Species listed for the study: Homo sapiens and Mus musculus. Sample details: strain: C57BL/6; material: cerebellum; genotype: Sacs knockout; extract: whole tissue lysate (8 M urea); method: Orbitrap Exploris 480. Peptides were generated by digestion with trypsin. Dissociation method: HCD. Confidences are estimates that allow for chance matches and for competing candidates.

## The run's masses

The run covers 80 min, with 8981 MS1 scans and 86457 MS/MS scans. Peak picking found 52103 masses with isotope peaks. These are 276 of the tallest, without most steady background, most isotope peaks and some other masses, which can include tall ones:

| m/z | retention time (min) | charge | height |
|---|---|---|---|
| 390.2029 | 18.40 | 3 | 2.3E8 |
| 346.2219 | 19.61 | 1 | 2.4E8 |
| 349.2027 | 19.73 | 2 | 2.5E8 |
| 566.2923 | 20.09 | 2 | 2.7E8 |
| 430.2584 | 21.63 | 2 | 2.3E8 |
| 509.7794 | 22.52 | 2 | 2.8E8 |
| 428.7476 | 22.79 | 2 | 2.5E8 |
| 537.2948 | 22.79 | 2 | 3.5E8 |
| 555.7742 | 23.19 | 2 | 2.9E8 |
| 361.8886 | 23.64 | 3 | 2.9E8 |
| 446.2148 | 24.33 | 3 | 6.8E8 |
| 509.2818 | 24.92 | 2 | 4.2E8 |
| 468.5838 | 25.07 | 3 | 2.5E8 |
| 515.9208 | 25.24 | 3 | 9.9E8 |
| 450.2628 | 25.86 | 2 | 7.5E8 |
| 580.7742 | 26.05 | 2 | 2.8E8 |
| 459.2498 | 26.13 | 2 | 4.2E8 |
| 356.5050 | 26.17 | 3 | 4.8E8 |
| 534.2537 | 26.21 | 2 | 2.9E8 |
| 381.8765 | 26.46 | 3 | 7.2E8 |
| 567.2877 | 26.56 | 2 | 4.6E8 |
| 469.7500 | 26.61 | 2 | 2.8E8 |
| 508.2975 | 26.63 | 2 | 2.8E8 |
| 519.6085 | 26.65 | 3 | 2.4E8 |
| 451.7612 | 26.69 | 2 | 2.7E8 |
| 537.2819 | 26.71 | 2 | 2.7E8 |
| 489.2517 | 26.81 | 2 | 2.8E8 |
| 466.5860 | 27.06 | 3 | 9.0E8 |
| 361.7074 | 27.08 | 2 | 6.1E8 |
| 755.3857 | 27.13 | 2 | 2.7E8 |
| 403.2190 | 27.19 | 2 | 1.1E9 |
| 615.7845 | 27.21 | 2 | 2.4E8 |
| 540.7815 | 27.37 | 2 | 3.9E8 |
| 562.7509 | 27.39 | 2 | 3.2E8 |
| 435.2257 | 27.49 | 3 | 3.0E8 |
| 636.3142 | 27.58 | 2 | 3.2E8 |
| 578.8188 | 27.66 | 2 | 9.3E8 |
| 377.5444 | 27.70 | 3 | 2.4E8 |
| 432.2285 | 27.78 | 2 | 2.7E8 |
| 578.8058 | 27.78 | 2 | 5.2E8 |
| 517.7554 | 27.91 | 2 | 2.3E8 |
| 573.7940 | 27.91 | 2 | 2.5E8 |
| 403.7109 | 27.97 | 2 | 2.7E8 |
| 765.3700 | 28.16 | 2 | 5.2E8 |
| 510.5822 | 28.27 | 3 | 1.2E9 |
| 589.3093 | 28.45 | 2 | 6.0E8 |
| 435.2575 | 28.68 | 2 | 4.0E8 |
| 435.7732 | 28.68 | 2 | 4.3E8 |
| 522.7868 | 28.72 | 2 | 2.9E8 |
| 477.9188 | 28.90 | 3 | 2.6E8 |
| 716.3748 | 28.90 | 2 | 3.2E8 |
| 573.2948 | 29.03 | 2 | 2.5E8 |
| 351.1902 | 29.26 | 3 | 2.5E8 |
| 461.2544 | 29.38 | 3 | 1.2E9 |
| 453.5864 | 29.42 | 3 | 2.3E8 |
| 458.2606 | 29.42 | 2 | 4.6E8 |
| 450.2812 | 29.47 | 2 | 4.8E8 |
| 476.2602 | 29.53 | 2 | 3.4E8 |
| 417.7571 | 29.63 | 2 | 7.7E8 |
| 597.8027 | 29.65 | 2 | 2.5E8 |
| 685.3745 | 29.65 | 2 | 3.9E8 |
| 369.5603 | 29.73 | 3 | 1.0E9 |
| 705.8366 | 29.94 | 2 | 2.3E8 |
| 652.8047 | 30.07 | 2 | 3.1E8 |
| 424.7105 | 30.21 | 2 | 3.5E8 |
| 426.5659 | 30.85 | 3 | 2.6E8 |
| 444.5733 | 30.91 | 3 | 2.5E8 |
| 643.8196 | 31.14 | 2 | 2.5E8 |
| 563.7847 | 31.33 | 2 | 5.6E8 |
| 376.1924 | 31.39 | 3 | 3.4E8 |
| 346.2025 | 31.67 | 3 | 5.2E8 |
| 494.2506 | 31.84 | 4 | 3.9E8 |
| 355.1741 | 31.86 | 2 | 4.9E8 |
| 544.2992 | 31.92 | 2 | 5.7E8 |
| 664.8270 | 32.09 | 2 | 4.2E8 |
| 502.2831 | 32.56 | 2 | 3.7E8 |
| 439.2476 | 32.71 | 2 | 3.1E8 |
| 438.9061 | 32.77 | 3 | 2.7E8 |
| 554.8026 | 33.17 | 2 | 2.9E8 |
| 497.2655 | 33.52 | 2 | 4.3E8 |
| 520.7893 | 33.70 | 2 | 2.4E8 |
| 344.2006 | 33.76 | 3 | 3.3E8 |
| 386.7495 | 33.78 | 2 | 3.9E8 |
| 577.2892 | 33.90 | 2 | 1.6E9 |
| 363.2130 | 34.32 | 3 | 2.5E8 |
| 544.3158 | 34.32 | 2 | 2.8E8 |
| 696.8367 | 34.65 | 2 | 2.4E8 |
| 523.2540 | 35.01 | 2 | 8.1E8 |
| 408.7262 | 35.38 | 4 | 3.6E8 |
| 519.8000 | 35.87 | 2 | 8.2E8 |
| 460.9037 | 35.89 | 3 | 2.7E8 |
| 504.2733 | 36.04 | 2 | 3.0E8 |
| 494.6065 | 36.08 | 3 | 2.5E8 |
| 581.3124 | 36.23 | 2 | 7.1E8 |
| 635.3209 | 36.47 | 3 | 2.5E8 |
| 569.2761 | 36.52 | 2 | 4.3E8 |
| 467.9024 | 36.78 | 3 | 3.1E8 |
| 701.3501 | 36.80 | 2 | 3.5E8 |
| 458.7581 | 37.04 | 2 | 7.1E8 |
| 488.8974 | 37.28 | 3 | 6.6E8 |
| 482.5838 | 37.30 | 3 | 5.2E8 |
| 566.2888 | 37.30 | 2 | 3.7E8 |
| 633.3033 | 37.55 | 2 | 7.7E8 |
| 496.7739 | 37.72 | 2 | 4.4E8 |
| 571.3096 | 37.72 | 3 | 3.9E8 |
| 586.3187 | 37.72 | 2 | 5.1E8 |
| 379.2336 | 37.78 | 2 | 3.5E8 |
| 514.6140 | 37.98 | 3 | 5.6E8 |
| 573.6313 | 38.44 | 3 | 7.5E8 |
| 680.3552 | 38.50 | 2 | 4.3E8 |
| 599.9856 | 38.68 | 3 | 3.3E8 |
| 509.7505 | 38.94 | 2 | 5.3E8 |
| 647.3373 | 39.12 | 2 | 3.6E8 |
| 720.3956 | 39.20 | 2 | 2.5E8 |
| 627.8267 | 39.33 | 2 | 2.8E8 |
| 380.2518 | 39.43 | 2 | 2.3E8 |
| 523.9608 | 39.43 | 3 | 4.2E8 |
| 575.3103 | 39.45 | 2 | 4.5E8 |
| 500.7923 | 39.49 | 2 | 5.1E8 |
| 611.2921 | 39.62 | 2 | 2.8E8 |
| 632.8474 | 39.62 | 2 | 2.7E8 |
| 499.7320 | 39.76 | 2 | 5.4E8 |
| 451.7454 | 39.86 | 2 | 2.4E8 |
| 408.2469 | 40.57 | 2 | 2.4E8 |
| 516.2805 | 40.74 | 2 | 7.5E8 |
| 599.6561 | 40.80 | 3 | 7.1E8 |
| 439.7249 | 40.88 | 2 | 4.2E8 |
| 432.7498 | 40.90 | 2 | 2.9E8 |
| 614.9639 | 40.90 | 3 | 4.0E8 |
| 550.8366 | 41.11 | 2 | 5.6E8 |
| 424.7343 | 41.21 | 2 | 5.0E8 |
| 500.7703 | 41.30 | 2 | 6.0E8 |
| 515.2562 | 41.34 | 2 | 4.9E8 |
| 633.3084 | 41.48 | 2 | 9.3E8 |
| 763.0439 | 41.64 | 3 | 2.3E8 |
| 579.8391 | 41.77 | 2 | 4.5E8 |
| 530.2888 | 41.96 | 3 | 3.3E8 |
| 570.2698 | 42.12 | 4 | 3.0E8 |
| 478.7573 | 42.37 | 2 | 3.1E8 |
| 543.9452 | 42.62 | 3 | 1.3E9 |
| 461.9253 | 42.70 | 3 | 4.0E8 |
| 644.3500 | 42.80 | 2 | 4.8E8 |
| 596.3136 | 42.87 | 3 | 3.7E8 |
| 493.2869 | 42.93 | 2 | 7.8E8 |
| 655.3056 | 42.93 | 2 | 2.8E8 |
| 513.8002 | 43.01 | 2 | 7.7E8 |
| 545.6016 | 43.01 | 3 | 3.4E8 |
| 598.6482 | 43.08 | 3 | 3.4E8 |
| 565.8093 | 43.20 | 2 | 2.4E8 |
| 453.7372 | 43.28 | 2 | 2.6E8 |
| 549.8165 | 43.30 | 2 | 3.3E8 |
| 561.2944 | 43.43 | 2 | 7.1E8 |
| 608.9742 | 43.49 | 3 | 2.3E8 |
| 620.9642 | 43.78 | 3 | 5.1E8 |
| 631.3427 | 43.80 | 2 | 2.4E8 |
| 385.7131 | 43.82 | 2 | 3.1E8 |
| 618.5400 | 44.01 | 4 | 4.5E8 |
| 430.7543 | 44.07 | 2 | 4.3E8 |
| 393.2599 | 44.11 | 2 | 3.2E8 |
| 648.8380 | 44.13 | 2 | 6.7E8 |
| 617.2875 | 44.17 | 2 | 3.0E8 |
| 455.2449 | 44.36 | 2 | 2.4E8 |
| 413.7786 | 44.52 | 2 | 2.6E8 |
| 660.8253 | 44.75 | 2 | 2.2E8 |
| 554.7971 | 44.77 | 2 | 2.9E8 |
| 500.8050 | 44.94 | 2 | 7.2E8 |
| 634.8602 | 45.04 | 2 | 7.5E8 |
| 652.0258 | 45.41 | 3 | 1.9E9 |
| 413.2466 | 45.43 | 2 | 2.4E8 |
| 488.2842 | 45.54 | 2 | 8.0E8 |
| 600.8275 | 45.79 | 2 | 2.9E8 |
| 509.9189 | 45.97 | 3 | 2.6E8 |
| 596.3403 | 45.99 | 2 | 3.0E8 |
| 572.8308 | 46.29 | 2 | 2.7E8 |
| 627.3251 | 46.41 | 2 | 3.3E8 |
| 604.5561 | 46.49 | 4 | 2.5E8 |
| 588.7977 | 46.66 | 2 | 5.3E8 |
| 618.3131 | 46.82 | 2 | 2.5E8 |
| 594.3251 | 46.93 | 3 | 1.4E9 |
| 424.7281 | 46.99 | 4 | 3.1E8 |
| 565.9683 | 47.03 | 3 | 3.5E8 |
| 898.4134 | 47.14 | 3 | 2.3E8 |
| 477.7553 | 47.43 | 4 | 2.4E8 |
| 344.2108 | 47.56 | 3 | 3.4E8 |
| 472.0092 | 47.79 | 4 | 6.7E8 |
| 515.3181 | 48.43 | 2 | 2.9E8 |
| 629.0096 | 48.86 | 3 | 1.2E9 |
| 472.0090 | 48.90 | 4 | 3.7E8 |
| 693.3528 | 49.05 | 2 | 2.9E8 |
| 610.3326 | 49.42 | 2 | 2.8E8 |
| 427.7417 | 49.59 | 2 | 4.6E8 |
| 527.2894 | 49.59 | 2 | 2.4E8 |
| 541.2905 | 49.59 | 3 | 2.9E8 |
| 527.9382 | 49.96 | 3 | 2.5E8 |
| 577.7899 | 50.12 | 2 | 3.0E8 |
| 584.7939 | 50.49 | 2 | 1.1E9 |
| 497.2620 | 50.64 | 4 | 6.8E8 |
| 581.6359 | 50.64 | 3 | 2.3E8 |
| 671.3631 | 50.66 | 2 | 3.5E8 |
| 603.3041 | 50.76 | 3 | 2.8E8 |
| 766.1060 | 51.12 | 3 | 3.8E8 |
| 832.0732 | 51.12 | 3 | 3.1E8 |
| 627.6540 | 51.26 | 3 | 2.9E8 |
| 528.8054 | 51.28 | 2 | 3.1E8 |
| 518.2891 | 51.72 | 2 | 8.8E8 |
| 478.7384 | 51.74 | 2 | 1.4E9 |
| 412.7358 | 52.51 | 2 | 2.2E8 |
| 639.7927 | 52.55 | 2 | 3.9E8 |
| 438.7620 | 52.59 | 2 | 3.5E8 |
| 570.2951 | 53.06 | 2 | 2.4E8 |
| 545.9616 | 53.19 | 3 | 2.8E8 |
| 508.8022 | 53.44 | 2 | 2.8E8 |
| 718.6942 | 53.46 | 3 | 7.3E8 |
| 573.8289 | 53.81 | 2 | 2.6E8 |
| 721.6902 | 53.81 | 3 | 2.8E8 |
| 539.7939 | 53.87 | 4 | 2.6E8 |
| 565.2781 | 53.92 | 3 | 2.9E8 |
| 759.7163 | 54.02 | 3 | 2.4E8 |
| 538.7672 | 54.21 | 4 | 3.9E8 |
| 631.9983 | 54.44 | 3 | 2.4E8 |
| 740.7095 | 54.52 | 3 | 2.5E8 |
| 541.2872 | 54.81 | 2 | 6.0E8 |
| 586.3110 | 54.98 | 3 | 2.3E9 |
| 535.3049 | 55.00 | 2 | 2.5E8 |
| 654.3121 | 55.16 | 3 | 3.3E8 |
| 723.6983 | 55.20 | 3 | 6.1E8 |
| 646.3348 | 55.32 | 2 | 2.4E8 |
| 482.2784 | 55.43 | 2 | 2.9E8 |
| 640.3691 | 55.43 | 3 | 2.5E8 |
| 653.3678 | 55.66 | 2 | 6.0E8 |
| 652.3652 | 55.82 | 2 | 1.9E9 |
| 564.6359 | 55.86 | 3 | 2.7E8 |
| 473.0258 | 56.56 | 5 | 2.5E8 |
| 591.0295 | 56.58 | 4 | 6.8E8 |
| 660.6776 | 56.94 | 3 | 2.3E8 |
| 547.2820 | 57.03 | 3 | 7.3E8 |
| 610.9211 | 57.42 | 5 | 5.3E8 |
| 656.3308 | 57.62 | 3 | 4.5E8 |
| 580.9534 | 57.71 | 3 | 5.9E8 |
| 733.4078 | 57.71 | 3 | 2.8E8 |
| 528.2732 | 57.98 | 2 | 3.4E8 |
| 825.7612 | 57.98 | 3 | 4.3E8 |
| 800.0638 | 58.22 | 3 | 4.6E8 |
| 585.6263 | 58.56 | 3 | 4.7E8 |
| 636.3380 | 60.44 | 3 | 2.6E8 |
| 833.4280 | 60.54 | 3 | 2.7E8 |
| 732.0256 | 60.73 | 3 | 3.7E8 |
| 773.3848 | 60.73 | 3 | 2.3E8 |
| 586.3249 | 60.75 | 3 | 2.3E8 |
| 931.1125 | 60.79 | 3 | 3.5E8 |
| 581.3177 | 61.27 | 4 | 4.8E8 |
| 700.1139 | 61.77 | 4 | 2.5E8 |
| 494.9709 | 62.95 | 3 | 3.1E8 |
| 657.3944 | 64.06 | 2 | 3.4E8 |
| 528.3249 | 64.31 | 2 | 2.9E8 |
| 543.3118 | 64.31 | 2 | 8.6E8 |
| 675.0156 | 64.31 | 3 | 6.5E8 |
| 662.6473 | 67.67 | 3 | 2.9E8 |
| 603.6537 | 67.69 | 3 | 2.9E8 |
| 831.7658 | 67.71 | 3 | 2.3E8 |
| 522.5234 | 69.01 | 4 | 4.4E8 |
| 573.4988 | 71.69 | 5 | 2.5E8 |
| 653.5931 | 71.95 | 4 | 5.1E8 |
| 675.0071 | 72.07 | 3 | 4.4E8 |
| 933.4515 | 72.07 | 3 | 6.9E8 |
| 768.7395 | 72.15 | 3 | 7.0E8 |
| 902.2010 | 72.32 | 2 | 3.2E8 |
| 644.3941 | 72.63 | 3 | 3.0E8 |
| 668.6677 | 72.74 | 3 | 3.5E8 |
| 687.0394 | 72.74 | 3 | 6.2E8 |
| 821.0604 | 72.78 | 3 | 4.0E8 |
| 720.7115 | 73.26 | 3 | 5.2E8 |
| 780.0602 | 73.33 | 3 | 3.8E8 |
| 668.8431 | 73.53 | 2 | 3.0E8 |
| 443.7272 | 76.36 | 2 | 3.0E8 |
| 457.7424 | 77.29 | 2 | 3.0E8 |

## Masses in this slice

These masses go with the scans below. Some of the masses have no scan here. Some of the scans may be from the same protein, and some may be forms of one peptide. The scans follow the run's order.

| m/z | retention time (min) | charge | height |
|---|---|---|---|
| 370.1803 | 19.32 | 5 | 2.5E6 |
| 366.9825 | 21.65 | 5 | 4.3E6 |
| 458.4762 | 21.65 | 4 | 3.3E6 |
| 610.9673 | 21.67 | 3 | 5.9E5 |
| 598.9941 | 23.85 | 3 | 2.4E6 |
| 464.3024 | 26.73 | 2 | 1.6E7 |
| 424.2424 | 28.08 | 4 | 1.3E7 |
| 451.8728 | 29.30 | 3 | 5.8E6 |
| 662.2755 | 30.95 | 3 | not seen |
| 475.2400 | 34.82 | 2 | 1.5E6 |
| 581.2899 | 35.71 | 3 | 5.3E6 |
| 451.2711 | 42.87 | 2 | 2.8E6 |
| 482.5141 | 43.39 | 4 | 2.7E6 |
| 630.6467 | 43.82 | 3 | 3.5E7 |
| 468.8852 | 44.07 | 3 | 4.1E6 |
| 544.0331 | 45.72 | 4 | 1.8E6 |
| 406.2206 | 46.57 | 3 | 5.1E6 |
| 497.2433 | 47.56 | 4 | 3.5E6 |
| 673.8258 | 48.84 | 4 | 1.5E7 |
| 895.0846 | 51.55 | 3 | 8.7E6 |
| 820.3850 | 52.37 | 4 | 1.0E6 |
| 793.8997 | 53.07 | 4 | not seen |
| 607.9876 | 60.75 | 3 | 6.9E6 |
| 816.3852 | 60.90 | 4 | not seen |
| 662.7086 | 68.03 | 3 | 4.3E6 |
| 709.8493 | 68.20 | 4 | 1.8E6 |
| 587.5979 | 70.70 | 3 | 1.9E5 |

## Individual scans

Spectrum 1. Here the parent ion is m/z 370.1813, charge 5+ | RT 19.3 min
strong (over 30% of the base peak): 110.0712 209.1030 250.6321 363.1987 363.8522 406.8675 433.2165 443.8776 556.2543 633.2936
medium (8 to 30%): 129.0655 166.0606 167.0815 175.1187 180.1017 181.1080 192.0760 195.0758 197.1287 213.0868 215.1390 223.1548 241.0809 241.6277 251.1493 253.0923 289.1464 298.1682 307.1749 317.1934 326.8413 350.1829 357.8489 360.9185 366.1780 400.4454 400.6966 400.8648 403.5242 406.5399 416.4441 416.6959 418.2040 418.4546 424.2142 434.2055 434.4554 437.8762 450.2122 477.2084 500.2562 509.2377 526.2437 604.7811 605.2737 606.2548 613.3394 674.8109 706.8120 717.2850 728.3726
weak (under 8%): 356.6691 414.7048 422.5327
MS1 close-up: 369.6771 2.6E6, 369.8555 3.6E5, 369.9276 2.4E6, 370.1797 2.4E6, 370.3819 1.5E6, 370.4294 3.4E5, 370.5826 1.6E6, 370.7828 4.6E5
Peak labels: {"110.07": "imm(H)", "556.25": "y9++", "633.29": "y11++", "450.21": "y7++", "317.19": "y3", "175.12": "y1", "674.81": "y12-CH4SO++", "706.81": "y12++", "403.52": "y10+++", "509.24": "y13+++", "604.78": "y10++", "422.53": "y11+++"}
Ranking:
  IAHIM[Oxidation]GPPDRC[Carbamidomethyl]EHAAR | 99%
Protein: Far upstream element-binding protein 2 (Khsrp, Q3U0V1)

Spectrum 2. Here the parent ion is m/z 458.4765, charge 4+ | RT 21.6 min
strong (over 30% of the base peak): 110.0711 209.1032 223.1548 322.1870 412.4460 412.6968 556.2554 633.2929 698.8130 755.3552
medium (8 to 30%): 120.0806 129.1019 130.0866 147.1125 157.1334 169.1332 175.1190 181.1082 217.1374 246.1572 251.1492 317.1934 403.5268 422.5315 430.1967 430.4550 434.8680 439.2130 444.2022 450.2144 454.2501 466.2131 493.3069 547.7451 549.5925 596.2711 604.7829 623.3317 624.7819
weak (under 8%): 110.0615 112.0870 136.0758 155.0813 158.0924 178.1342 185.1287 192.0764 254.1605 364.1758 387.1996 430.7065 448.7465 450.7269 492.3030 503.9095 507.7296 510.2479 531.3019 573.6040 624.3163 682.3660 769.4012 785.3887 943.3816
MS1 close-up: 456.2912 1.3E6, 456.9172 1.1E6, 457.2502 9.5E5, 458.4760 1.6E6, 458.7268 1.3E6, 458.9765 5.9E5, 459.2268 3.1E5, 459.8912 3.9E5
Compared with scan 1, this peptide measures about 15.99 Da lighter. Recurring here: scan 1's y1, y3, y7++, y9++, y10++, y10+++, y11++ and y11+++. Shifted by that mass, divided by the ion's charge: that scan's y12++ to 698.81, y13+++ to 503.91.
Peak labels: {"110.07": "imm(H)", "698.81": "y12++", "633.29": "y11++", "412.45": "y14++++", "556.26": "y9++", "755.36": "y13++", "412.70": "y14++++ isotope", "322.19": "b3", "209.10": "int AH", "223.15": "int HI-CO", "175.12": "y1", "604.78": "y10++", "450.21": "y7++", "317.19": "y3", "403.53": "y10+++", "251.15": "int HI", "549.59": "y14+++", "157.13": "a2", "547.75": "y9-NH3++", "623.33": "b6", "466.21": "y12+++", "454.25": "y4", "246.16": "y2", "422.53": "y11+++", "181.11": "int AH-CO", "439.21": "int HIMG", "596.27": "y10-NH3++", "624.78": "y11-NH3++", "507.73": "y8++", "185.13": "b2", "155.08": "int GP", "158.09": "y1-NH3", "503.91": "y13+++", "112.09": "imm(R-NH3)"}
Ranking:
  IAHIMGPPDRC[Carbamidomethyl]EHAAR | 99%
Protein: Far upstream element-binding protein 2 (Khsrp, Q3U0V1)

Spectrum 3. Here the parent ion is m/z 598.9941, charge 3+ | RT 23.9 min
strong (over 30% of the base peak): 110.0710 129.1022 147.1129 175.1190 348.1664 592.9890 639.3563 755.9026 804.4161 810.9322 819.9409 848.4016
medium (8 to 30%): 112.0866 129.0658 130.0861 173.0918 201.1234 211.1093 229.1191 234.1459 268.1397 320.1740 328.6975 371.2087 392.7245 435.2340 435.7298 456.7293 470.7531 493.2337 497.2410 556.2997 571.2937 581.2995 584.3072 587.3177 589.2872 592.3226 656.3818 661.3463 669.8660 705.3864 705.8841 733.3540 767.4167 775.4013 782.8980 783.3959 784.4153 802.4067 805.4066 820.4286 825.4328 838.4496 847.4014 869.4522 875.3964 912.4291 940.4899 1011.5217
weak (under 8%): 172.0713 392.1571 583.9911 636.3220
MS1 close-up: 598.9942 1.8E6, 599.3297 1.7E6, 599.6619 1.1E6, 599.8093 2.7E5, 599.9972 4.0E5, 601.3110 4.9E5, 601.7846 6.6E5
Peak labels: {"592.99": "precursor-H2O+++", "810.93": "b16++", "175.12": "y1", "639.36": "y5-NH3", "755.90": "y15++", "556.30": "y11++", "869.45": "b9", "1011.52": "b11", "435.23": "b9++", "470.75": "b10++", "838.45": "y7-NH3", "669.87": "y13++", "940.49": "b10", "705.88": "y14++ isotope", "268.14": "b2-NH3", "392.72": "y6++", "571.29": "b5", "371.21": "b7++", "656.38": "y5", "661.35": "y13-NH3++", "173.09": "int TA", "802.41": "b16-NH3++", "328.70": "y5++", "112.09": "imm(R-NH3)", "825.43": "y16-NH3++", "767.42": "y6-NH3", "705.39": "y14++", "129.07": "int GA"}
Ranking:
  QRTANLGAGAAQPLRDR | 99%
Protein: Apolipoprotein E (Apoe, P08226)

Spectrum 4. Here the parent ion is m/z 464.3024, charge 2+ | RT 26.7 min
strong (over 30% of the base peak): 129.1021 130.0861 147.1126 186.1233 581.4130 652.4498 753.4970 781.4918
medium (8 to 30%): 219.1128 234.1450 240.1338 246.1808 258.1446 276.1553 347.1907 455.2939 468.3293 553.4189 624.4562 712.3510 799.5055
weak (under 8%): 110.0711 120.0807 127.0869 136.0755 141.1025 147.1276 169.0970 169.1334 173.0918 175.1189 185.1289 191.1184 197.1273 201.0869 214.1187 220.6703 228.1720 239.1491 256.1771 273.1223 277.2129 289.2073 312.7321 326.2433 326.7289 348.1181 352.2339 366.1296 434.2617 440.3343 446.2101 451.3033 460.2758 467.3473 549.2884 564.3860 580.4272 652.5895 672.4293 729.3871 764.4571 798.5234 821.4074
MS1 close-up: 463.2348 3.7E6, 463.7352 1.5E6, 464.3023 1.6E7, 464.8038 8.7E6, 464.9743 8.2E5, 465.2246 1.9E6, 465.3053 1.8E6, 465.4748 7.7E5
Peak labels: {"781.49": "b7", "147.11": "y1", "652.45": "b6", "129.10": "y1-H2O", "130.09": "y1-NH3", "581.41": "b5", "753.50": "a7", "258.14": "y2-H2O", "468.33": "b4", "624.46": "a6", "553.42": "a5", "276.16": "y2", "347.19": "y3", "455.29": "precursor-H2O++", "672.43": "y6", "239.15": "b2-NH3", "256.18": "b2", "460.28": "y4", "201.09": "int AE", "352.23": "b3-NH3", "440.33": "a4", "451.30": "b4-NH3", "173.09": "int AE-CO", "185.13": "int IA", "326.73": "b6++", "564.39": "b5-NH3", "326.24": "int LVI"}
Ranking:
  VRLVIAEK | 99%
Protein: Ganglioside-induced differentiation-associated protein 1-like 1 (Gdap1l1, Q8VE33) (or a close relative)

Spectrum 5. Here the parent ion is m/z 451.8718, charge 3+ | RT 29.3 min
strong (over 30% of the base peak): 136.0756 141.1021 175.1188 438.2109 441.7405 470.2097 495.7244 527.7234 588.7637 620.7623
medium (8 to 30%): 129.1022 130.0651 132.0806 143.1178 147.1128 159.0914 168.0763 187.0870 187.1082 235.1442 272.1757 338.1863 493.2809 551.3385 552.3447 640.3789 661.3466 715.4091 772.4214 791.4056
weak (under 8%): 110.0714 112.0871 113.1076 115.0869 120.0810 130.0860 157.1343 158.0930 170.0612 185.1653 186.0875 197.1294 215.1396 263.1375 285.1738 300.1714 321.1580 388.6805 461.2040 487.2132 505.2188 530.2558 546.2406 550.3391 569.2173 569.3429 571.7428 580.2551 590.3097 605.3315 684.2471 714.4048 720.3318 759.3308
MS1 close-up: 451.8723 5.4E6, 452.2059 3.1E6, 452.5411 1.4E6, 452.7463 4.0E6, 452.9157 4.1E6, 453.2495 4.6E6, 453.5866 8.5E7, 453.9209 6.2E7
Peak labels: {"588.76": "y9-CH4SO++", "438.21": "y7-CH4SO++", "495.72": "y8-CH4SO++", "470.21": "y7++", "620.76": "y9++", "527.72": "y8++", "175.12": "y1", "272.18": "a2", "159.09": "imm(W)", "168.08": "y2++", "505.22": "y4-CH4SO", "158.09": "y1-NH3", "300.17": "b2", "684.25": "y5", "112.09": "imm(R-NH3)", "461.20": "y7-H2O++", "569.22": "y4"}
Ranking:
  LWDVRDSM[Oxidation]C[Carbamidomethyl]R | 99%
Protein: Guanine nucleotide-binding protein G(I)/G(S)/G(T) subunit beta-2 (Gnb2, P62880)

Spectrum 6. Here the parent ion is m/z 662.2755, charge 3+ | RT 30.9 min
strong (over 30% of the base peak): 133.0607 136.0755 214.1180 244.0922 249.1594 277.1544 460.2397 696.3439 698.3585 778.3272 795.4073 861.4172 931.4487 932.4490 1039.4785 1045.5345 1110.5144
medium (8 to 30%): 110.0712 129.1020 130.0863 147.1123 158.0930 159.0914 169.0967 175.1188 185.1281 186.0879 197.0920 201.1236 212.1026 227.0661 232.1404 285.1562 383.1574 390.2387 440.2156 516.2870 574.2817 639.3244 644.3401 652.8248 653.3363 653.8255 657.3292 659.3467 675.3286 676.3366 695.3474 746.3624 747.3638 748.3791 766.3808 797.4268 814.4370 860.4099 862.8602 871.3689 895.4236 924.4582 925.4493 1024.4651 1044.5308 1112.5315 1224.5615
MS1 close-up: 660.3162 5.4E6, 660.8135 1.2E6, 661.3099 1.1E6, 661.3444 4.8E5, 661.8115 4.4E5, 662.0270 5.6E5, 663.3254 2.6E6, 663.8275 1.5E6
Peak labels: {"136.08": "imm(Y)", "778.33": "y14++", "244.09": "b2", "871.37": "y15++", "159.09": "imm(W)", "147.11": "y1", "766.38": "y7", "695.35": "y6", "129.10": "y1-H2O", "186.09": "int AGG", "227.07": "b2-NH3", "895.42": "y8", "862.86": "y15-NH3++", "130.09": "y1-NH3", "1024.47": "y9"}
Ranking:
  DQWGSEEEEEAGGYRDK | 90%
Protein: Cdc42 effector protein 4 (Cdc42ep4, Q9JM96)

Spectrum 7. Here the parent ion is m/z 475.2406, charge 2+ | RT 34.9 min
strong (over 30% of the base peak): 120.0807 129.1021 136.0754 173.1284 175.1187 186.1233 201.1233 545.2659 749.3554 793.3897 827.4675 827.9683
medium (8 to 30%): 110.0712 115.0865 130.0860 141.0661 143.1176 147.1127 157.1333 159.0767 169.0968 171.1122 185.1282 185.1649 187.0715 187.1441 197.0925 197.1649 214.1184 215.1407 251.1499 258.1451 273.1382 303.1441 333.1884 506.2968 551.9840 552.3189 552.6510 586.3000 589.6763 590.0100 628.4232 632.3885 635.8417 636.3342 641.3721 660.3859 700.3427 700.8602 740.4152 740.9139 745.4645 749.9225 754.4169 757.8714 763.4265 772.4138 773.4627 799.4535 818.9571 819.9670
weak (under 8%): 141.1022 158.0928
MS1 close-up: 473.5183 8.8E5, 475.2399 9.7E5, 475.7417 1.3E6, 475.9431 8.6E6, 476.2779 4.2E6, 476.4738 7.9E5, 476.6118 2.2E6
Peak labels: {"173.13": "a2", "749.36": "y7", "545.27": "y5", "175.12": "y1", "120.08": "imm(F)", "201.12": "b2", "258.15": "b3", "333.19": "y3", "273.14": "y5++", "158.09": "y1-NH3"}
Ranking:
  SLGFPDASR | 95%
Protein: Hyaluronan and proteoglycan link protein 4 (Hapln4, Q80WM4)

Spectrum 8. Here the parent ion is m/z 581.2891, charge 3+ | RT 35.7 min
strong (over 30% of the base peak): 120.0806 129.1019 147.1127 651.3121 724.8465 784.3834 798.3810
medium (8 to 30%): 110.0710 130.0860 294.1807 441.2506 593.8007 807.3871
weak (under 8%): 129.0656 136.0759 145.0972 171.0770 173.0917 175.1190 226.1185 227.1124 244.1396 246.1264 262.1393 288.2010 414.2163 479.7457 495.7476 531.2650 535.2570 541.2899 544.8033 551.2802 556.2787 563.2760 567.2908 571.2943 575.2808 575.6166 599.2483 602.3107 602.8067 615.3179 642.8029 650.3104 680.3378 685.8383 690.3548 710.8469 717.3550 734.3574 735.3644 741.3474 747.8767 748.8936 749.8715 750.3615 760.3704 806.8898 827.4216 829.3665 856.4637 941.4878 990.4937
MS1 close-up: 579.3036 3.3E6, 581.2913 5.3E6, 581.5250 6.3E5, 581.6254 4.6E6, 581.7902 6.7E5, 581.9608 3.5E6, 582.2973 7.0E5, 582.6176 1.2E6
Peak labels: {"651.31": "b12++", "724.85": "b13++", "120.08": "imm(F)", "798.38": "b14++", "784.38": "y6", "147.11": "y1", "129.10": "y1-H2O", "130.09": "y1-NH3", "593.80": "b11++", "441.25": "y3", "294.18": "y2", "575.62": "precursor-NH3+++", "556.28": "y4", "749.87": "y13++", "642.80": "b12-NH3++", "244.14": "b2", "227.11": "b2-NH3", "575.28": "precursor-H2O+++", "685.84": "y12++", "479.75": "b9++", "741.35": "y13-NH3++"}
Ranking:
  SRQGSTQGRLDDFFK | 99%
Protein: Flap endonuclease 1 (Fen1, P39749)

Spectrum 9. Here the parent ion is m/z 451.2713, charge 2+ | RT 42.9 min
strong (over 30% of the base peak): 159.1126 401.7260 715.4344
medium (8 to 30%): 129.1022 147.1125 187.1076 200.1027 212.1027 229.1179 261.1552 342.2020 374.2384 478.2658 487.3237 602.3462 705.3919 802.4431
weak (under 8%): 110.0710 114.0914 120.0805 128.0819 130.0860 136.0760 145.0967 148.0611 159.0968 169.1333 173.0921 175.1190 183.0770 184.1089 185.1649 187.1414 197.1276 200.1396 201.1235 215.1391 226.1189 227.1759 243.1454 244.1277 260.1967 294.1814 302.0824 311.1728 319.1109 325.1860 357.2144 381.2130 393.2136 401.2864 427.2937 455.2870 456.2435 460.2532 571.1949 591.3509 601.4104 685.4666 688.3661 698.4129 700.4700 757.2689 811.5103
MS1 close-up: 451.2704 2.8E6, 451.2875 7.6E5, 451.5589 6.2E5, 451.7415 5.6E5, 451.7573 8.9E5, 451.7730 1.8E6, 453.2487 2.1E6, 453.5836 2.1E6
Peak labels: {"159.11": "a2", "715.43": "y6", "187.11": "b2", "602.35": "y5", "261.16": "y2", "342.20": "int IDI", "129.10": "y1-H2O", "147.11": "y1", "487.32": "y4", "374.24": "y3", "229.12": "int ID", "130.09": "y1-NH3", "244.13": "y2-NH3", "201.12": "int ID-CO", "456.24": "int DIIN", "357.21": "y3-NH3", "243.15": "y2-H2O", "698.41": "y6-NH3", "455.29": "int IDII", "227.18": "int II"}
Ranking:
  SVIDIINK | 95%
Protein: Inactive phospholipase C-like protein 2 (Plcl2, Q8K394)
Likely co-fragmented peptide: VPNLPSFK, charge 2, m/z 451.26; its peaks: b2 197.13, y2 294.18, b3 311.17, y3 381.21, y4 478.27, y5 591.35, y6 705.39, y7 802.44

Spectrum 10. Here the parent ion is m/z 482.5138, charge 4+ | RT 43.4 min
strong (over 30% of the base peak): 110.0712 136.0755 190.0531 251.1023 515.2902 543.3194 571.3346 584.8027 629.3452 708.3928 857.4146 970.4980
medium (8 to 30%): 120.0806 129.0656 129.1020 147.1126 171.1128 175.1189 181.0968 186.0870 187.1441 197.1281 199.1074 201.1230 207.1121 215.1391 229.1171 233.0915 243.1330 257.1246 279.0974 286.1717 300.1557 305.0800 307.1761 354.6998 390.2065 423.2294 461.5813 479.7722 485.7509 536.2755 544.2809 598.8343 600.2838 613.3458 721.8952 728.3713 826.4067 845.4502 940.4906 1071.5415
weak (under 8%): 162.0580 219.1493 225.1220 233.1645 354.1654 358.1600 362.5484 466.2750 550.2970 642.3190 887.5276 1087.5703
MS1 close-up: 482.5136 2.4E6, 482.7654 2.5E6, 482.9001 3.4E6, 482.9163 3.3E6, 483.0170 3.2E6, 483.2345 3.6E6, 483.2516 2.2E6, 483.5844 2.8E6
Peak labels: {"543.32": "y9++", "215.14": "a2", "129.10": "y1-H2O", "598.83": "y10-H2O++", "600.28": "b5", "147.11": "y1", "243.13": "b2", "721.90": "y12++", "225.12": "b2-H2O", "354.17": "b3-H2O", "642.32": "b11++", "887.53": "y7", "362.55": "y9+++"}
Ranking:
  EIEIDIEPTDKVERIK | 90%
Protein: Ubiquitin-like protein NEDD8 (Nedd8, P29595)
Likely co-fragmented peptide: YDPTIEDFYRK, charge 3, m/z 482.90; its peaks: b2 279.10, y3 466.28, y4 613.35, y5 728.37, y6 857.41, y7 970.50, y8 1071.54

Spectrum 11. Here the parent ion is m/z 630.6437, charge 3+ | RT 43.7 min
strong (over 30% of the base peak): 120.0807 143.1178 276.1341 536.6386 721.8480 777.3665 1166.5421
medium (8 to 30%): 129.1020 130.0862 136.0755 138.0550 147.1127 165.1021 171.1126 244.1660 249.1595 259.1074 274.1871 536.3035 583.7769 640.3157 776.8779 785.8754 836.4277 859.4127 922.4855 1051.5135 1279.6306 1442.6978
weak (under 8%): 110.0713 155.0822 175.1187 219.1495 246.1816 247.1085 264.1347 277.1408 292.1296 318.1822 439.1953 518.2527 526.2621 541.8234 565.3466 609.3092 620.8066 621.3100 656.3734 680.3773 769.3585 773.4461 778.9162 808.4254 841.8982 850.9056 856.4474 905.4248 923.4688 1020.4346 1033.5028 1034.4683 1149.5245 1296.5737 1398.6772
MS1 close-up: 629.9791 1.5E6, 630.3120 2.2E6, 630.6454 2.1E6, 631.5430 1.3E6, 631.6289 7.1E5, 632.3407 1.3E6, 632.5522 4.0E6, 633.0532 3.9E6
Peak labels: {"836.43": "y15++", "274.19": "y2", "778.92": "y14++", "175.12": "y1", "1034.47": "b9", "656.37": "y12++", "856.45": "y8", "609.31": "precursor-CH4SO+++", "155.08": "b2-CH4SO"}
Ranking:
  AM[Oxidation]DNMTVRVPEAVADVR | 90%
Protein: Adrenodoxin, mitochondrial (Fdx1, P46656)
Likely co-fragmented peptide: AVFQYIDENQDRYVK, charge 3, m/z 629.98; its peaks: y1 147.11, b2 171.11, y2 246.18, b3 318.18, y4 565.35, y6 808.43, y8 1051.51, y9 1166.54, y10 1279.63, y11 1442.70

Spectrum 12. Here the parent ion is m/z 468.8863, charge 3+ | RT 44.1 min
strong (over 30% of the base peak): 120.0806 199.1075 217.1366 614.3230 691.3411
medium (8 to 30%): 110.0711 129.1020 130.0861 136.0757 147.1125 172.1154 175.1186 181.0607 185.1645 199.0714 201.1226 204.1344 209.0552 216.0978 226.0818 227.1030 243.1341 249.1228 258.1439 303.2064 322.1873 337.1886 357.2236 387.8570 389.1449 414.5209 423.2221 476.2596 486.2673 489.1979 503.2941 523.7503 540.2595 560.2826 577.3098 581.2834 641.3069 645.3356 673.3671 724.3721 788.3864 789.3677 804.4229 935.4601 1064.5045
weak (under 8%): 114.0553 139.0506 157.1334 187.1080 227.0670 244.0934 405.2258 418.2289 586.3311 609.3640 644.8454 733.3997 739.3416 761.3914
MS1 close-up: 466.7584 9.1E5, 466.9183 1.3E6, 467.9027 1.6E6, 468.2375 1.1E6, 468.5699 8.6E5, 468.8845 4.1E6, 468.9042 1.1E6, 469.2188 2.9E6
Peak labels: {"120.08": "imm(F)", "129.10": "y1-H2O", "226.08": "b2-H2O", "935.46": "y7", "147.11": "y1", "387.86": "y9+++", "581.28": "y9++", "110.07": "imm(H)", "1064.50": "y8", "423.22": "y3", "788.39": "y6", "560.28": "y4", "523.75": "y8-H2O++", "673.37": "y5", "130.09": "y1-NH3", "337.19": "y5++", "489.20": "int PEFD", "258.14": "y2-H2O", "216.10": "a2", "739.34": "int PEFDLH", "227.07": "b2-NH3", "244.09": "b2"}
Ranking:
  ENPEFDLHFEK | 99%
Protein: Exocyst complex component 1 (Exoc1, Q8R3S6)
Likely co-fragmented peptide: RISEQFTAM[Oxidation]FR, charge 3, m/z 467.90; its peaks: y1 175.12, y2 322.19, b3 357.22, b4 486.27, y4 540.26, b5 614.32, y5 641.31, b6 761.39

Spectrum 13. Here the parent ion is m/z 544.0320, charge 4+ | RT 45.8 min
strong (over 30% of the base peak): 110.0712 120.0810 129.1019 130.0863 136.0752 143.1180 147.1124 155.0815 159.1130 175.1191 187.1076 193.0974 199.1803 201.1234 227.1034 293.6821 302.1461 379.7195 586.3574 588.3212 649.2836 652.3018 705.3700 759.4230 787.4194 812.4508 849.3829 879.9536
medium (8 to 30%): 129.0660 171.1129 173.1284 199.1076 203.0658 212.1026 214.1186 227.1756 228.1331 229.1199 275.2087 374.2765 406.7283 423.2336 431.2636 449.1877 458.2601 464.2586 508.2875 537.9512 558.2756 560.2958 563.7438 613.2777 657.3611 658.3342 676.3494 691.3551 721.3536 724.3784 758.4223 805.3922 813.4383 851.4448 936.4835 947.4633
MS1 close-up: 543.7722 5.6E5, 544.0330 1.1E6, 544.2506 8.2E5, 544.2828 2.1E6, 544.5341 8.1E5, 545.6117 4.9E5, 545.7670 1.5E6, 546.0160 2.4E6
Peak labels: {"129.10": "y1-H2O", "879.95": "y15++", "120.08": "imm(F)", "586.36": "y5", "147.11": "y1", "705.37": "y12-NH3++", "130.09": "y1-NH3", "187.11": "b2", "812.45": "y7", "787.42": "y13++", "293.68": "y5++", "159.11": "a2", "721.35": "b13-NH3++", "851.44": "y14++", "374.28": "y3", "676.35": "b18+++", "275.21": "y2", "406.73": "y7++"}
Ranking:
  VSDLGQFIRESEPEPDVKK | 99%
Protein: A-kinase anchor protein 10, mitochondrial (Akap10, O88845)

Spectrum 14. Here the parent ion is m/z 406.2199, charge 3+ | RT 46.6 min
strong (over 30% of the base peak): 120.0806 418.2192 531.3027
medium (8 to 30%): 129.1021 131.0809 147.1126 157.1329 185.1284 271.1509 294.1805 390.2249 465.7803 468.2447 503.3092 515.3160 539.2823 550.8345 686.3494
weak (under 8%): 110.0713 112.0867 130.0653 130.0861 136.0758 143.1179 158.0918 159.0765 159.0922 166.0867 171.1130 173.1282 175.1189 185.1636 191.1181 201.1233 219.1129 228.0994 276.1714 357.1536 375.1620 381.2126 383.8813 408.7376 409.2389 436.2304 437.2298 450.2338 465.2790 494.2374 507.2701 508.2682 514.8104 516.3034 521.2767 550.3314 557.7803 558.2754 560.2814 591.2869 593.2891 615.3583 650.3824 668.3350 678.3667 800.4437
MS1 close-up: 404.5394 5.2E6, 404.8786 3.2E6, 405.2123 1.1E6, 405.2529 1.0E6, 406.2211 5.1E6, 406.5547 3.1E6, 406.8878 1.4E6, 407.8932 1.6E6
Peak labels: {"120.08": "imm(F)", "418.22": "b3", "531.30": "b4", "390.22": "a3", "539.28": "y5", "686.35": "y6", "271.15": "b2", "129.10": "y1-H2O", "468.24": "y4", "503.31": "a4", "147.11": "y1", "131.08": "int AS-CO", "294.18": "y2", "678.37": "b5", "381.21": "y3", "130.09": "y1-NH3", "159.08": "int AS", "219.11": "int FA", "668.34": "y6-H2O", "191.12": "int FA-CO", "276.17": "y2-H2O", "112.09": "imm(R-NH3)", "450.23": "y4-H2O"}
Ranking:
  RNFLFASSFK | 99%
Protein: Leucine-rich glioma-inactivated protein 1 (Lgi1, Q9JIA1)

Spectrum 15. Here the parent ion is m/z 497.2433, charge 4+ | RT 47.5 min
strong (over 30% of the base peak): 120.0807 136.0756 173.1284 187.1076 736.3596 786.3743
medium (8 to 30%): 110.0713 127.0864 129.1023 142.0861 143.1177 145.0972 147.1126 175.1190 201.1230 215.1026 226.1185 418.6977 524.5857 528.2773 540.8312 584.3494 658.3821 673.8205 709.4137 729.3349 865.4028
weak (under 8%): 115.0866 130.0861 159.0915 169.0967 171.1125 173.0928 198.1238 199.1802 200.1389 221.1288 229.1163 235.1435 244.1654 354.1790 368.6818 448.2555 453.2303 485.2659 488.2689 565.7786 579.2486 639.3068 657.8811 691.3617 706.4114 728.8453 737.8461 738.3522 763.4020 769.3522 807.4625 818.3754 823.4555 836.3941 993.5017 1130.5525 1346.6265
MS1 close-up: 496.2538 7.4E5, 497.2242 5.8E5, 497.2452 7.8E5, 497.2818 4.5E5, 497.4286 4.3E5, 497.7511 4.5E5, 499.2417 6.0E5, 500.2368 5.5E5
Peak labels: {"187.11": "a2", "173.13": "int SL-CO", "786.37": "y12++", "736.36": "y5", "120.08": "imm(F)", "201.12": "int SL", "524.59": "y12+++", "215.10": "b2", "865.40": "y6", "673.82": "y10++", "175.12": "y1", "226.12": "int PQ", "729.33": "y11-NH3++", "110.07": "imm(H)", "993.50": "y7", "738.35": "y11++ isotope", "737.85": "y11++", "368.68": "y5++", "453.23": "y3", "728.85": "y11-H2O++", "1130.55": "y8", "159.09": "imm(W)", "639.31": "y4", "198.12": "int PQ-CO", "579.25": "int PQSEH", "1346.63": "y10", "565.78": "y8++"}
Ranking:
  DVSLPQSEHKEPWFMR | 99%
Protein: Ganglioside-induced differentiation-associated protein 1-like 1 (Gdap1l1, Q8VE33)

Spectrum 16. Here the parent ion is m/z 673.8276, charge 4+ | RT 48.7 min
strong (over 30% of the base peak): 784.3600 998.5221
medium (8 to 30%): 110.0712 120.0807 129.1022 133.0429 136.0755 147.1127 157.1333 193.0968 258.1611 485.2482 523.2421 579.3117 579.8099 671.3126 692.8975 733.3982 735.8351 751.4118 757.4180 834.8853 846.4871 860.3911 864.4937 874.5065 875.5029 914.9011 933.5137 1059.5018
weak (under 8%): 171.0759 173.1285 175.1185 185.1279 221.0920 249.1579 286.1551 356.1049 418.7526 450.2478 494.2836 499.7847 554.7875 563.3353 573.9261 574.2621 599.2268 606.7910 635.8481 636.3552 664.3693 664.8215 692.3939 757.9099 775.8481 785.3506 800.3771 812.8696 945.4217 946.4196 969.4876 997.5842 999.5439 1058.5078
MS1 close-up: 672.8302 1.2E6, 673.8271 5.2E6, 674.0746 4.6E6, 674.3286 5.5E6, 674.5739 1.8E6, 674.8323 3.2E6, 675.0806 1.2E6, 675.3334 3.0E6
Peak labels: {"784.36": "y12++", "120.08": "imm(F)", "834.89": "y13++", "914.90": "y14++", "523.24": "y12+++", "133.04": "imm(C(cam))", "136.08": "imm(Y)", "671.31": "y10++", "735.84": "y11++", "751.41": "b8", "485.25": "y7++", "846.49": "b9-H2O", "733.40": "b8-H2O", "157.13": "a2", "110.07": "imm(H)", "864.49": "b9", "606.79": "y9++", "664.37": "b7", "494.28": "y3", "775.85": "y12-NH3++", "175.12": "y1", "563.34": "b6", "969.49": "y7", "185.13": "b2", "599.23": "int PEEQD", "450.25": "b5"}
Ranking:
  ALGAHLTSIC[Carbamidomethyl]TPEEQDFVNDRYR | 99%
Protein: Brevican core protein (Bcan, Q61361)

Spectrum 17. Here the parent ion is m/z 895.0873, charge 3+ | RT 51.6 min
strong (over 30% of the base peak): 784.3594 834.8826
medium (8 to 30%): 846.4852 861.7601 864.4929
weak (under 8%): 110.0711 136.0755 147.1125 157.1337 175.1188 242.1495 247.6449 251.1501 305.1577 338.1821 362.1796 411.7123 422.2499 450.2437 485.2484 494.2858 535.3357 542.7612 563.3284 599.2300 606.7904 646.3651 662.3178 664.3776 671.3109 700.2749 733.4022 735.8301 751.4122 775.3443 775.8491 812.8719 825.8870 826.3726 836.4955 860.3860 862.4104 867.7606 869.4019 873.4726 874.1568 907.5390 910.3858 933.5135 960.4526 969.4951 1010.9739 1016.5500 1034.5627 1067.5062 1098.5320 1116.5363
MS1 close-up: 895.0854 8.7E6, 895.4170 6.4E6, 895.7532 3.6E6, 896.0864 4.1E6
Relative to scan 16, this peptide measures about 9.04 Da lighter. Recurring here: that scan's y3, y7, y7++, y9++, y10++, y11++, y12++ and y13++. Shifted by that mass, divided by the ion's charge: scan 16's y14++ to 910.39.
Peak labels: {"784.36": "y12++", "834.88": "y13++", "864.49": "b9", "846.49": "b9-H2O", "485.25": "y7++", "362.18": "y5++", "775.85": "y12-NH3++", "606.79": "y9++", "671.31": "y10++", "563.33": "b6", "450.24": "b5", "542.76": "y8++", "664.38": "b7", "826.37": "y13-NH3++", "411.71": "y6++", "751.41": "b8", "969.50": "y7", "494.29": "y3", "175.12": "y1", "735.83": "y11++", "247.64": "y3++", "1116.54": "b11", "733.40": "b8-H2O", "599.23": "int PEEQD", "110.07": "imm(H)", "1098.53": "b11-H2O", "422.25": "a5", "305.16": "y4++", "535.34": "a6", "910.39": "y14++", "242.15": "b3", "646.37": "b7-H2O", "338.18": "y2", "251.15": "int HL", "836.50": "a9", "136.08": "imm(Y)", "157.13": "a2"}
Ranking:
  ALGAHLTSIC[Trioxidation]TPEEQDFVNDRYR | 90%
Protein: Brevican core protein (Bcan, Q61361)

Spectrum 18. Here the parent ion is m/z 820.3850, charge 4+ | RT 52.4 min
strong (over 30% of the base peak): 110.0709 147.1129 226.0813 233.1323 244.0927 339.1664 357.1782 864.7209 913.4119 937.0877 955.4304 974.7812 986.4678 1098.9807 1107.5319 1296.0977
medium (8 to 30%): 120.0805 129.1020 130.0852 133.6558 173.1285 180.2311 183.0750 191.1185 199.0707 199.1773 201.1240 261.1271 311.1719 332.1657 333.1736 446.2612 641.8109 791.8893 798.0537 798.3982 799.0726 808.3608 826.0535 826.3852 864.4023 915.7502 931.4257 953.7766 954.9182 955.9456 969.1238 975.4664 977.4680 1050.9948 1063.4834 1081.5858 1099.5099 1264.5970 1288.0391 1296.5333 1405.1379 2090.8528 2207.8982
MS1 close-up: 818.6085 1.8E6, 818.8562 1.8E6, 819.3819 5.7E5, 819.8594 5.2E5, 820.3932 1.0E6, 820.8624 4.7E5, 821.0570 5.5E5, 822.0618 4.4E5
Peak labels: {"937.09": "y23+++", "244.09": "b2", "913.41": "y22+++", "986.47": "y16++", "233.13": "int M[Oxidation]I-CO", "147.11": "y1", "974.78": "y24+++", "357.18": "b3", "1296.10": "y21++", "226.08": "b2-H2O", "339.17": "b3-H2O", "110.07": "imm(H)", "1107.53": "y18++", "1050.99": "y17++", "826.39": "y20+++ isotope", "977.47": "y16-H2O++", "261.13": "int M[Oxidation]I", "129.10": "y1-H2O", "333.17": "y3", "1405.14": "y23++", "130.09": "y1-NH3", "826.05": "y20+++", "446.26": "y4", "864.40": "y21+++", "120.08": "imm(F)"}
Ranking:
  ENIIAFDDM[Oxidation]IEPYRLHEDDKEQDIADK | 90%
Protein: Solute carrier family 12 member 2 (Slc12a2, P55012)

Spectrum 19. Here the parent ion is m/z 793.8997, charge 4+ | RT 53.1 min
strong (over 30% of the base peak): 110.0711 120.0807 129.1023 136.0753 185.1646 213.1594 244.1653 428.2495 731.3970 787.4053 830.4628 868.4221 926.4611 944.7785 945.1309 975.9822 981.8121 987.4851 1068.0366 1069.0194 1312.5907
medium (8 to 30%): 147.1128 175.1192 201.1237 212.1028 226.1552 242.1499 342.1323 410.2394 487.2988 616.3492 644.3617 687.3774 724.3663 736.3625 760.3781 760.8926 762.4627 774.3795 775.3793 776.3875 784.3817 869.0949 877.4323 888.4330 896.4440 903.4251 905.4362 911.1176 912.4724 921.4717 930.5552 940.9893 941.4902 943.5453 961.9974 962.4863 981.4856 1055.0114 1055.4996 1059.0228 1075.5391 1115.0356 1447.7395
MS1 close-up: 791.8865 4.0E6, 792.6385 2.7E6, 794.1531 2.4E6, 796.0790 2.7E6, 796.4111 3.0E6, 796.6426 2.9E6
Peak labels: {"185.16": "a2", "987.49": "y26+++", "944.78": "y25+++", "1312.59": "y12", "213.16": "b2", "110.07": "imm(H)", "120.08": "imm(F)", "868.42": "y23+++", "687.38": "y6", "911.12": "y24+++", "921.47": "y8", "616.35": "y5", "175.12": "y1", "487.30": "y4"}
Ranking:
  VLQTQLDTLRQGQEHIGSSC[Carbamidomethyl]SFAEQALR | 90%
Protein: Tripartite motif-containing protein 3 (Trim3, Q9R1R2)

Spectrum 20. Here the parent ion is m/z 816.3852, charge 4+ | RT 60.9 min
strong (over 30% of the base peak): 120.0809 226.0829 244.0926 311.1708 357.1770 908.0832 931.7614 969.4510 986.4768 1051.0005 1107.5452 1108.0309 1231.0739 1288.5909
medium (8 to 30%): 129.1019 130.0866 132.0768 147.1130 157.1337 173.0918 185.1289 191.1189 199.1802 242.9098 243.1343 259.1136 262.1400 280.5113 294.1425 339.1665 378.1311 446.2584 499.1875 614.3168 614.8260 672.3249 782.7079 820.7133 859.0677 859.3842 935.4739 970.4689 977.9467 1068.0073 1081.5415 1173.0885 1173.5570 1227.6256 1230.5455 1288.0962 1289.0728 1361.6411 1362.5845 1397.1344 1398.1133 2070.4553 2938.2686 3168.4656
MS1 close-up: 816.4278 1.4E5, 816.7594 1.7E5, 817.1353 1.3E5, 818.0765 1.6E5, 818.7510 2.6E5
Against scan 18, this peptide measures about 16.00 Da lighter. Shared peaks include that scan's b2, b3, y1, y4, y16++, y17++ and y18++. Moved by the same mass, divided by the ion's charge: that scan's y20+++ to 820.71, y21++ to 1288.10, y21+++ to 859.07, y22+++ to 908.08, y23++ to 1397.13.
Peak labels: {"244.09": "b2", "931.76": "y23+++", "986.48": "y16++", "908.08": "y22+++", "226.08": "b2-H2O", "1288.59": "y21++ isotope", "1051.00": "y17++", "969.45": "y24+++", "357.18": "b3", "120.08": "imm(F)", "1107.55": "y18++", "339.17": "b3-H2O", "147.11": "y1", "378.13": "int FDD", "157.13": "int IA-CO", "1397.13": "y23++", "970.47": "b16-H2O++", "185.13": "int IA", "820.71": "y20+++", "1288.10": "y21++", "1361.64": "y22++", "859.07": "y21+++", "446.26": "y4", "130.09": "y1-NH3", "262.14": "y2", "977.95": "y16-NH3++", "243.13": "int IE", "129.10": "y1-H2O", "672.32": "y6-NH3"}
Ranking:
  ENIIAFDDMIEPYRLHEDDKEQDIADK | 90%
Protein: Solute carrier family 12 member 2 (Slc12a2, P55012)

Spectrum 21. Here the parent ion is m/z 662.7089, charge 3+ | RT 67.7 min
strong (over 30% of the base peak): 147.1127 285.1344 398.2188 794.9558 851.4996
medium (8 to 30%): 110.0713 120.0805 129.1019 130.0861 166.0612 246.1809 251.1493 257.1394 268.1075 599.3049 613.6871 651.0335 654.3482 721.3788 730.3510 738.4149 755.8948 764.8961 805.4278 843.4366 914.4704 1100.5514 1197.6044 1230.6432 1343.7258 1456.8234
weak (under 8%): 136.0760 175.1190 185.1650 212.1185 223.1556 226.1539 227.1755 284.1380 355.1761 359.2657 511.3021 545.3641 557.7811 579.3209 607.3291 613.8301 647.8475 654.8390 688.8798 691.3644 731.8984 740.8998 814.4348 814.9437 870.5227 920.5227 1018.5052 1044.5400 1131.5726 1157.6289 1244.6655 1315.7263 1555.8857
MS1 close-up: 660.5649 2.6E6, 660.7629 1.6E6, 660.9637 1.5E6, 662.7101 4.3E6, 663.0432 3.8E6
Peak labels: {"285.13": "b2", "851.50": "y15++", "794.96": "y14++", "147.11": "y1", "398.22": "b3", "613.69": "y16+++", "129.10": "y1-H2O", "246.18": "y2", "257.14": "a2", "130.09": "y1-NH3", "110.07": "imm(H)", "120.08": "imm(F)", "755.89": "b13-H2O++", "764.90": "b13++", "738.41": "y13++", "721.38": "b12++", "805.43": "b14-H2O++", "251.15": "int HI", "359.27": "y3", "688.88": "y12++", "545.36": "y5", "607.33": "b10++", "223.16": "int HI-CO", "227.18": "int IL", "511.30": "b4", "814.94": "b14++ isotope", "814.43": "b14++"}
Ranking:
  FHILVANRDFIDSVLVK | 50%
  FHLLVANRDFIDSVLVK | 50%
Leucine and isoleucine cannot be told apart here.
Protein: TOM1-like protein 2 (Tom1l2, Q5SRX1)

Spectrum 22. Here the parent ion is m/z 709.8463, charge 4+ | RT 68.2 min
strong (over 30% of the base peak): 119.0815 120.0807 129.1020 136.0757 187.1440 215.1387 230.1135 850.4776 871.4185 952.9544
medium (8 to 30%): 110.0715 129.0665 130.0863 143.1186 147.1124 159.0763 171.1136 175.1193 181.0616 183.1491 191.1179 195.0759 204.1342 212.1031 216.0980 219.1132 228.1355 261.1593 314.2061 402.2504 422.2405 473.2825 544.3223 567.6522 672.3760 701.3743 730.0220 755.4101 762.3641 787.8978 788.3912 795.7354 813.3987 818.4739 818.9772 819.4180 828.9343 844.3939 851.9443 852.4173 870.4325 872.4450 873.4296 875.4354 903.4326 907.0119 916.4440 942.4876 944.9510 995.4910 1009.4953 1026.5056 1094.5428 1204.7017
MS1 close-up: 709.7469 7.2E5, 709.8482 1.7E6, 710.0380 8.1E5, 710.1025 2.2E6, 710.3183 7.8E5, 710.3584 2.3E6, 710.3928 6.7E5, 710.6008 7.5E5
Peak labels: {"120.08": "imm(F)", "136.08": "imm(Y)", "952.95": "b17++", "871.42": "b16++", "110.07": "imm(H)", "191.12": "a2", "473.28": "y5", "819.42": "y8", "544.32": "y6", "672.38": "y7", "1009.50": "b18++", "219.11": "b2", "873.43": "y24+++", "1094.54": "y20++", "175.12": "y1", "730.02": "y20+++", "402.25": "y4", "228.14": "int GLG"}
Ranking:
  AFYAPVHADDLREGAQYLM[Oxidation]QAAGLGR | 90%
Protein: Solute carrier family 12 member 2 (Slc12a2, P55012)

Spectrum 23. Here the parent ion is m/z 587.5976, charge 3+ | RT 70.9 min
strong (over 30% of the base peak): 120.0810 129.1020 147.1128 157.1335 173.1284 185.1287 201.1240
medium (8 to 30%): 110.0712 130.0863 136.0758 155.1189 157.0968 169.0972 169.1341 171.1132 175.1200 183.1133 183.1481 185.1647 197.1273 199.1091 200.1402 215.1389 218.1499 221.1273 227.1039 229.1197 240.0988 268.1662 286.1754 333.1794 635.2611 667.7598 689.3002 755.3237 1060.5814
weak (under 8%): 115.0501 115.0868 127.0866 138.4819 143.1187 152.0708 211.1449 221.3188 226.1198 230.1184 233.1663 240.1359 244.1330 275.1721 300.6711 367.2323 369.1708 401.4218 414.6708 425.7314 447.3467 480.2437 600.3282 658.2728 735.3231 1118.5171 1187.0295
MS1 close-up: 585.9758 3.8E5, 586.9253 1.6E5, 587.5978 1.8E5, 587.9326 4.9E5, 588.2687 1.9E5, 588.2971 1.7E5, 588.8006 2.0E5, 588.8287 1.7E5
Peak labels: none
Ranking: unknown

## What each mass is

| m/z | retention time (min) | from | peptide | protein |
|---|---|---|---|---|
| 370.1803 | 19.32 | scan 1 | IAHIM[Oxidation]GPPDRC[Carbamidomethyl]EHAAR | Khsrp |
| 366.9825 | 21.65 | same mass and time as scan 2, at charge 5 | IAHIMGPPDRC[Carbamidomethyl]EHAAR | Khsrp |
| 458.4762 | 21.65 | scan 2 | IAHIMGPPDRC[Carbamidomethyl]EHAAR | Khsrp |
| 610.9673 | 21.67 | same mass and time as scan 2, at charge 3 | IAHIMGPPDRC[Carbamidomethyl]EHAAR | Khsrp |
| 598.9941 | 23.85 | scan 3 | QRTANLGAGAAQPLRDR | Apoe |
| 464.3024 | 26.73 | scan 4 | VRLVIAEK | Gdap1l1 (or a close relative) |
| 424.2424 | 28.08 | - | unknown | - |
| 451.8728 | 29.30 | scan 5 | LWDVRDSM[Oxidation]C[Carbamidomethyl]R | Gnb2 |
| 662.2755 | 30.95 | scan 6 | DQWGSEEEEEAGGYRDK | Cdc42ep4 |
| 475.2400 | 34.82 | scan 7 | SLGFPDASR | Hapln4 |
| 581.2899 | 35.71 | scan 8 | SRQGSTQGRLDDFFK | Fen1 |
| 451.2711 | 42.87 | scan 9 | SVIDIINK | Plcl2 |
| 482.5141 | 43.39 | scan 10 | EIEIDIEPTDKVERIK | Nedd8 |
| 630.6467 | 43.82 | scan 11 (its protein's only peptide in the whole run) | AM[Oxidation]DNMTVRVPEAVADVR | Fdx1 (rests on one peptide) |
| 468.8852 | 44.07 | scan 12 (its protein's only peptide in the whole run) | ENPEFDLHFEK | Exoc1 (rests on one peptide) |
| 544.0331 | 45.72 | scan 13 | VSDLGQFIRESEPEPDVKK | Akap10 |
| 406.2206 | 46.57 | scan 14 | RNFLFASSFK | Lgi1 |
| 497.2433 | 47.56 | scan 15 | DVSLPQSEHKEPWFMR | Gdap1l1 |
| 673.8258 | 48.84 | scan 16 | ALGAHLTSIC[Carbamidomethyl]TPEEQDFVNDRYR | Bcan |
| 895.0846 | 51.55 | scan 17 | ALGAHLTSIC[Trioxidation]TPEEQDFVNDRYR | Bcan |
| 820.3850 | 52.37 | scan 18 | ENIIAFDDM[Oxidation]IEPYRLHEDDKEQDIADK | Slc12a2 |
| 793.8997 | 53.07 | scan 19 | VLQTQLDTLRQGQEHIGSSC[Carbamidomethyl]SFAEQALR | Trim3 |
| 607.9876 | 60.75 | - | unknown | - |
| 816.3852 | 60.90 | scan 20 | ENIIAFDDMIEPYRLHEDDKEQDIADK | Slc12a2 |
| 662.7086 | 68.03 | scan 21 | FHILVANRDFIDSVLVK (I or L uncertain) | Tom1l2 |
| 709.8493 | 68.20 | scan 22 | AFYAPVHADDLREGAQYLM[Oxidation]QAAGLGR | Slc12a2 |
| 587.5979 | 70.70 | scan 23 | unknown | - |

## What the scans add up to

- Scans 4 and 15: 2 peptides of Ganglioside-induced differentiation-associated protein 1-like 1 (Gdap1l1, Q8VE33). These scans cover residues 64-71 and 79-94 of its 370 residues. 1 of the peptides could also come from a close relative.
- Scans 18, 20 and 22: 2 peptides of Solute carrier family 12 member 2 (Slc12a2, P55012). These scans cover residues 846-871 and 1092-1118 of its 1205 residues.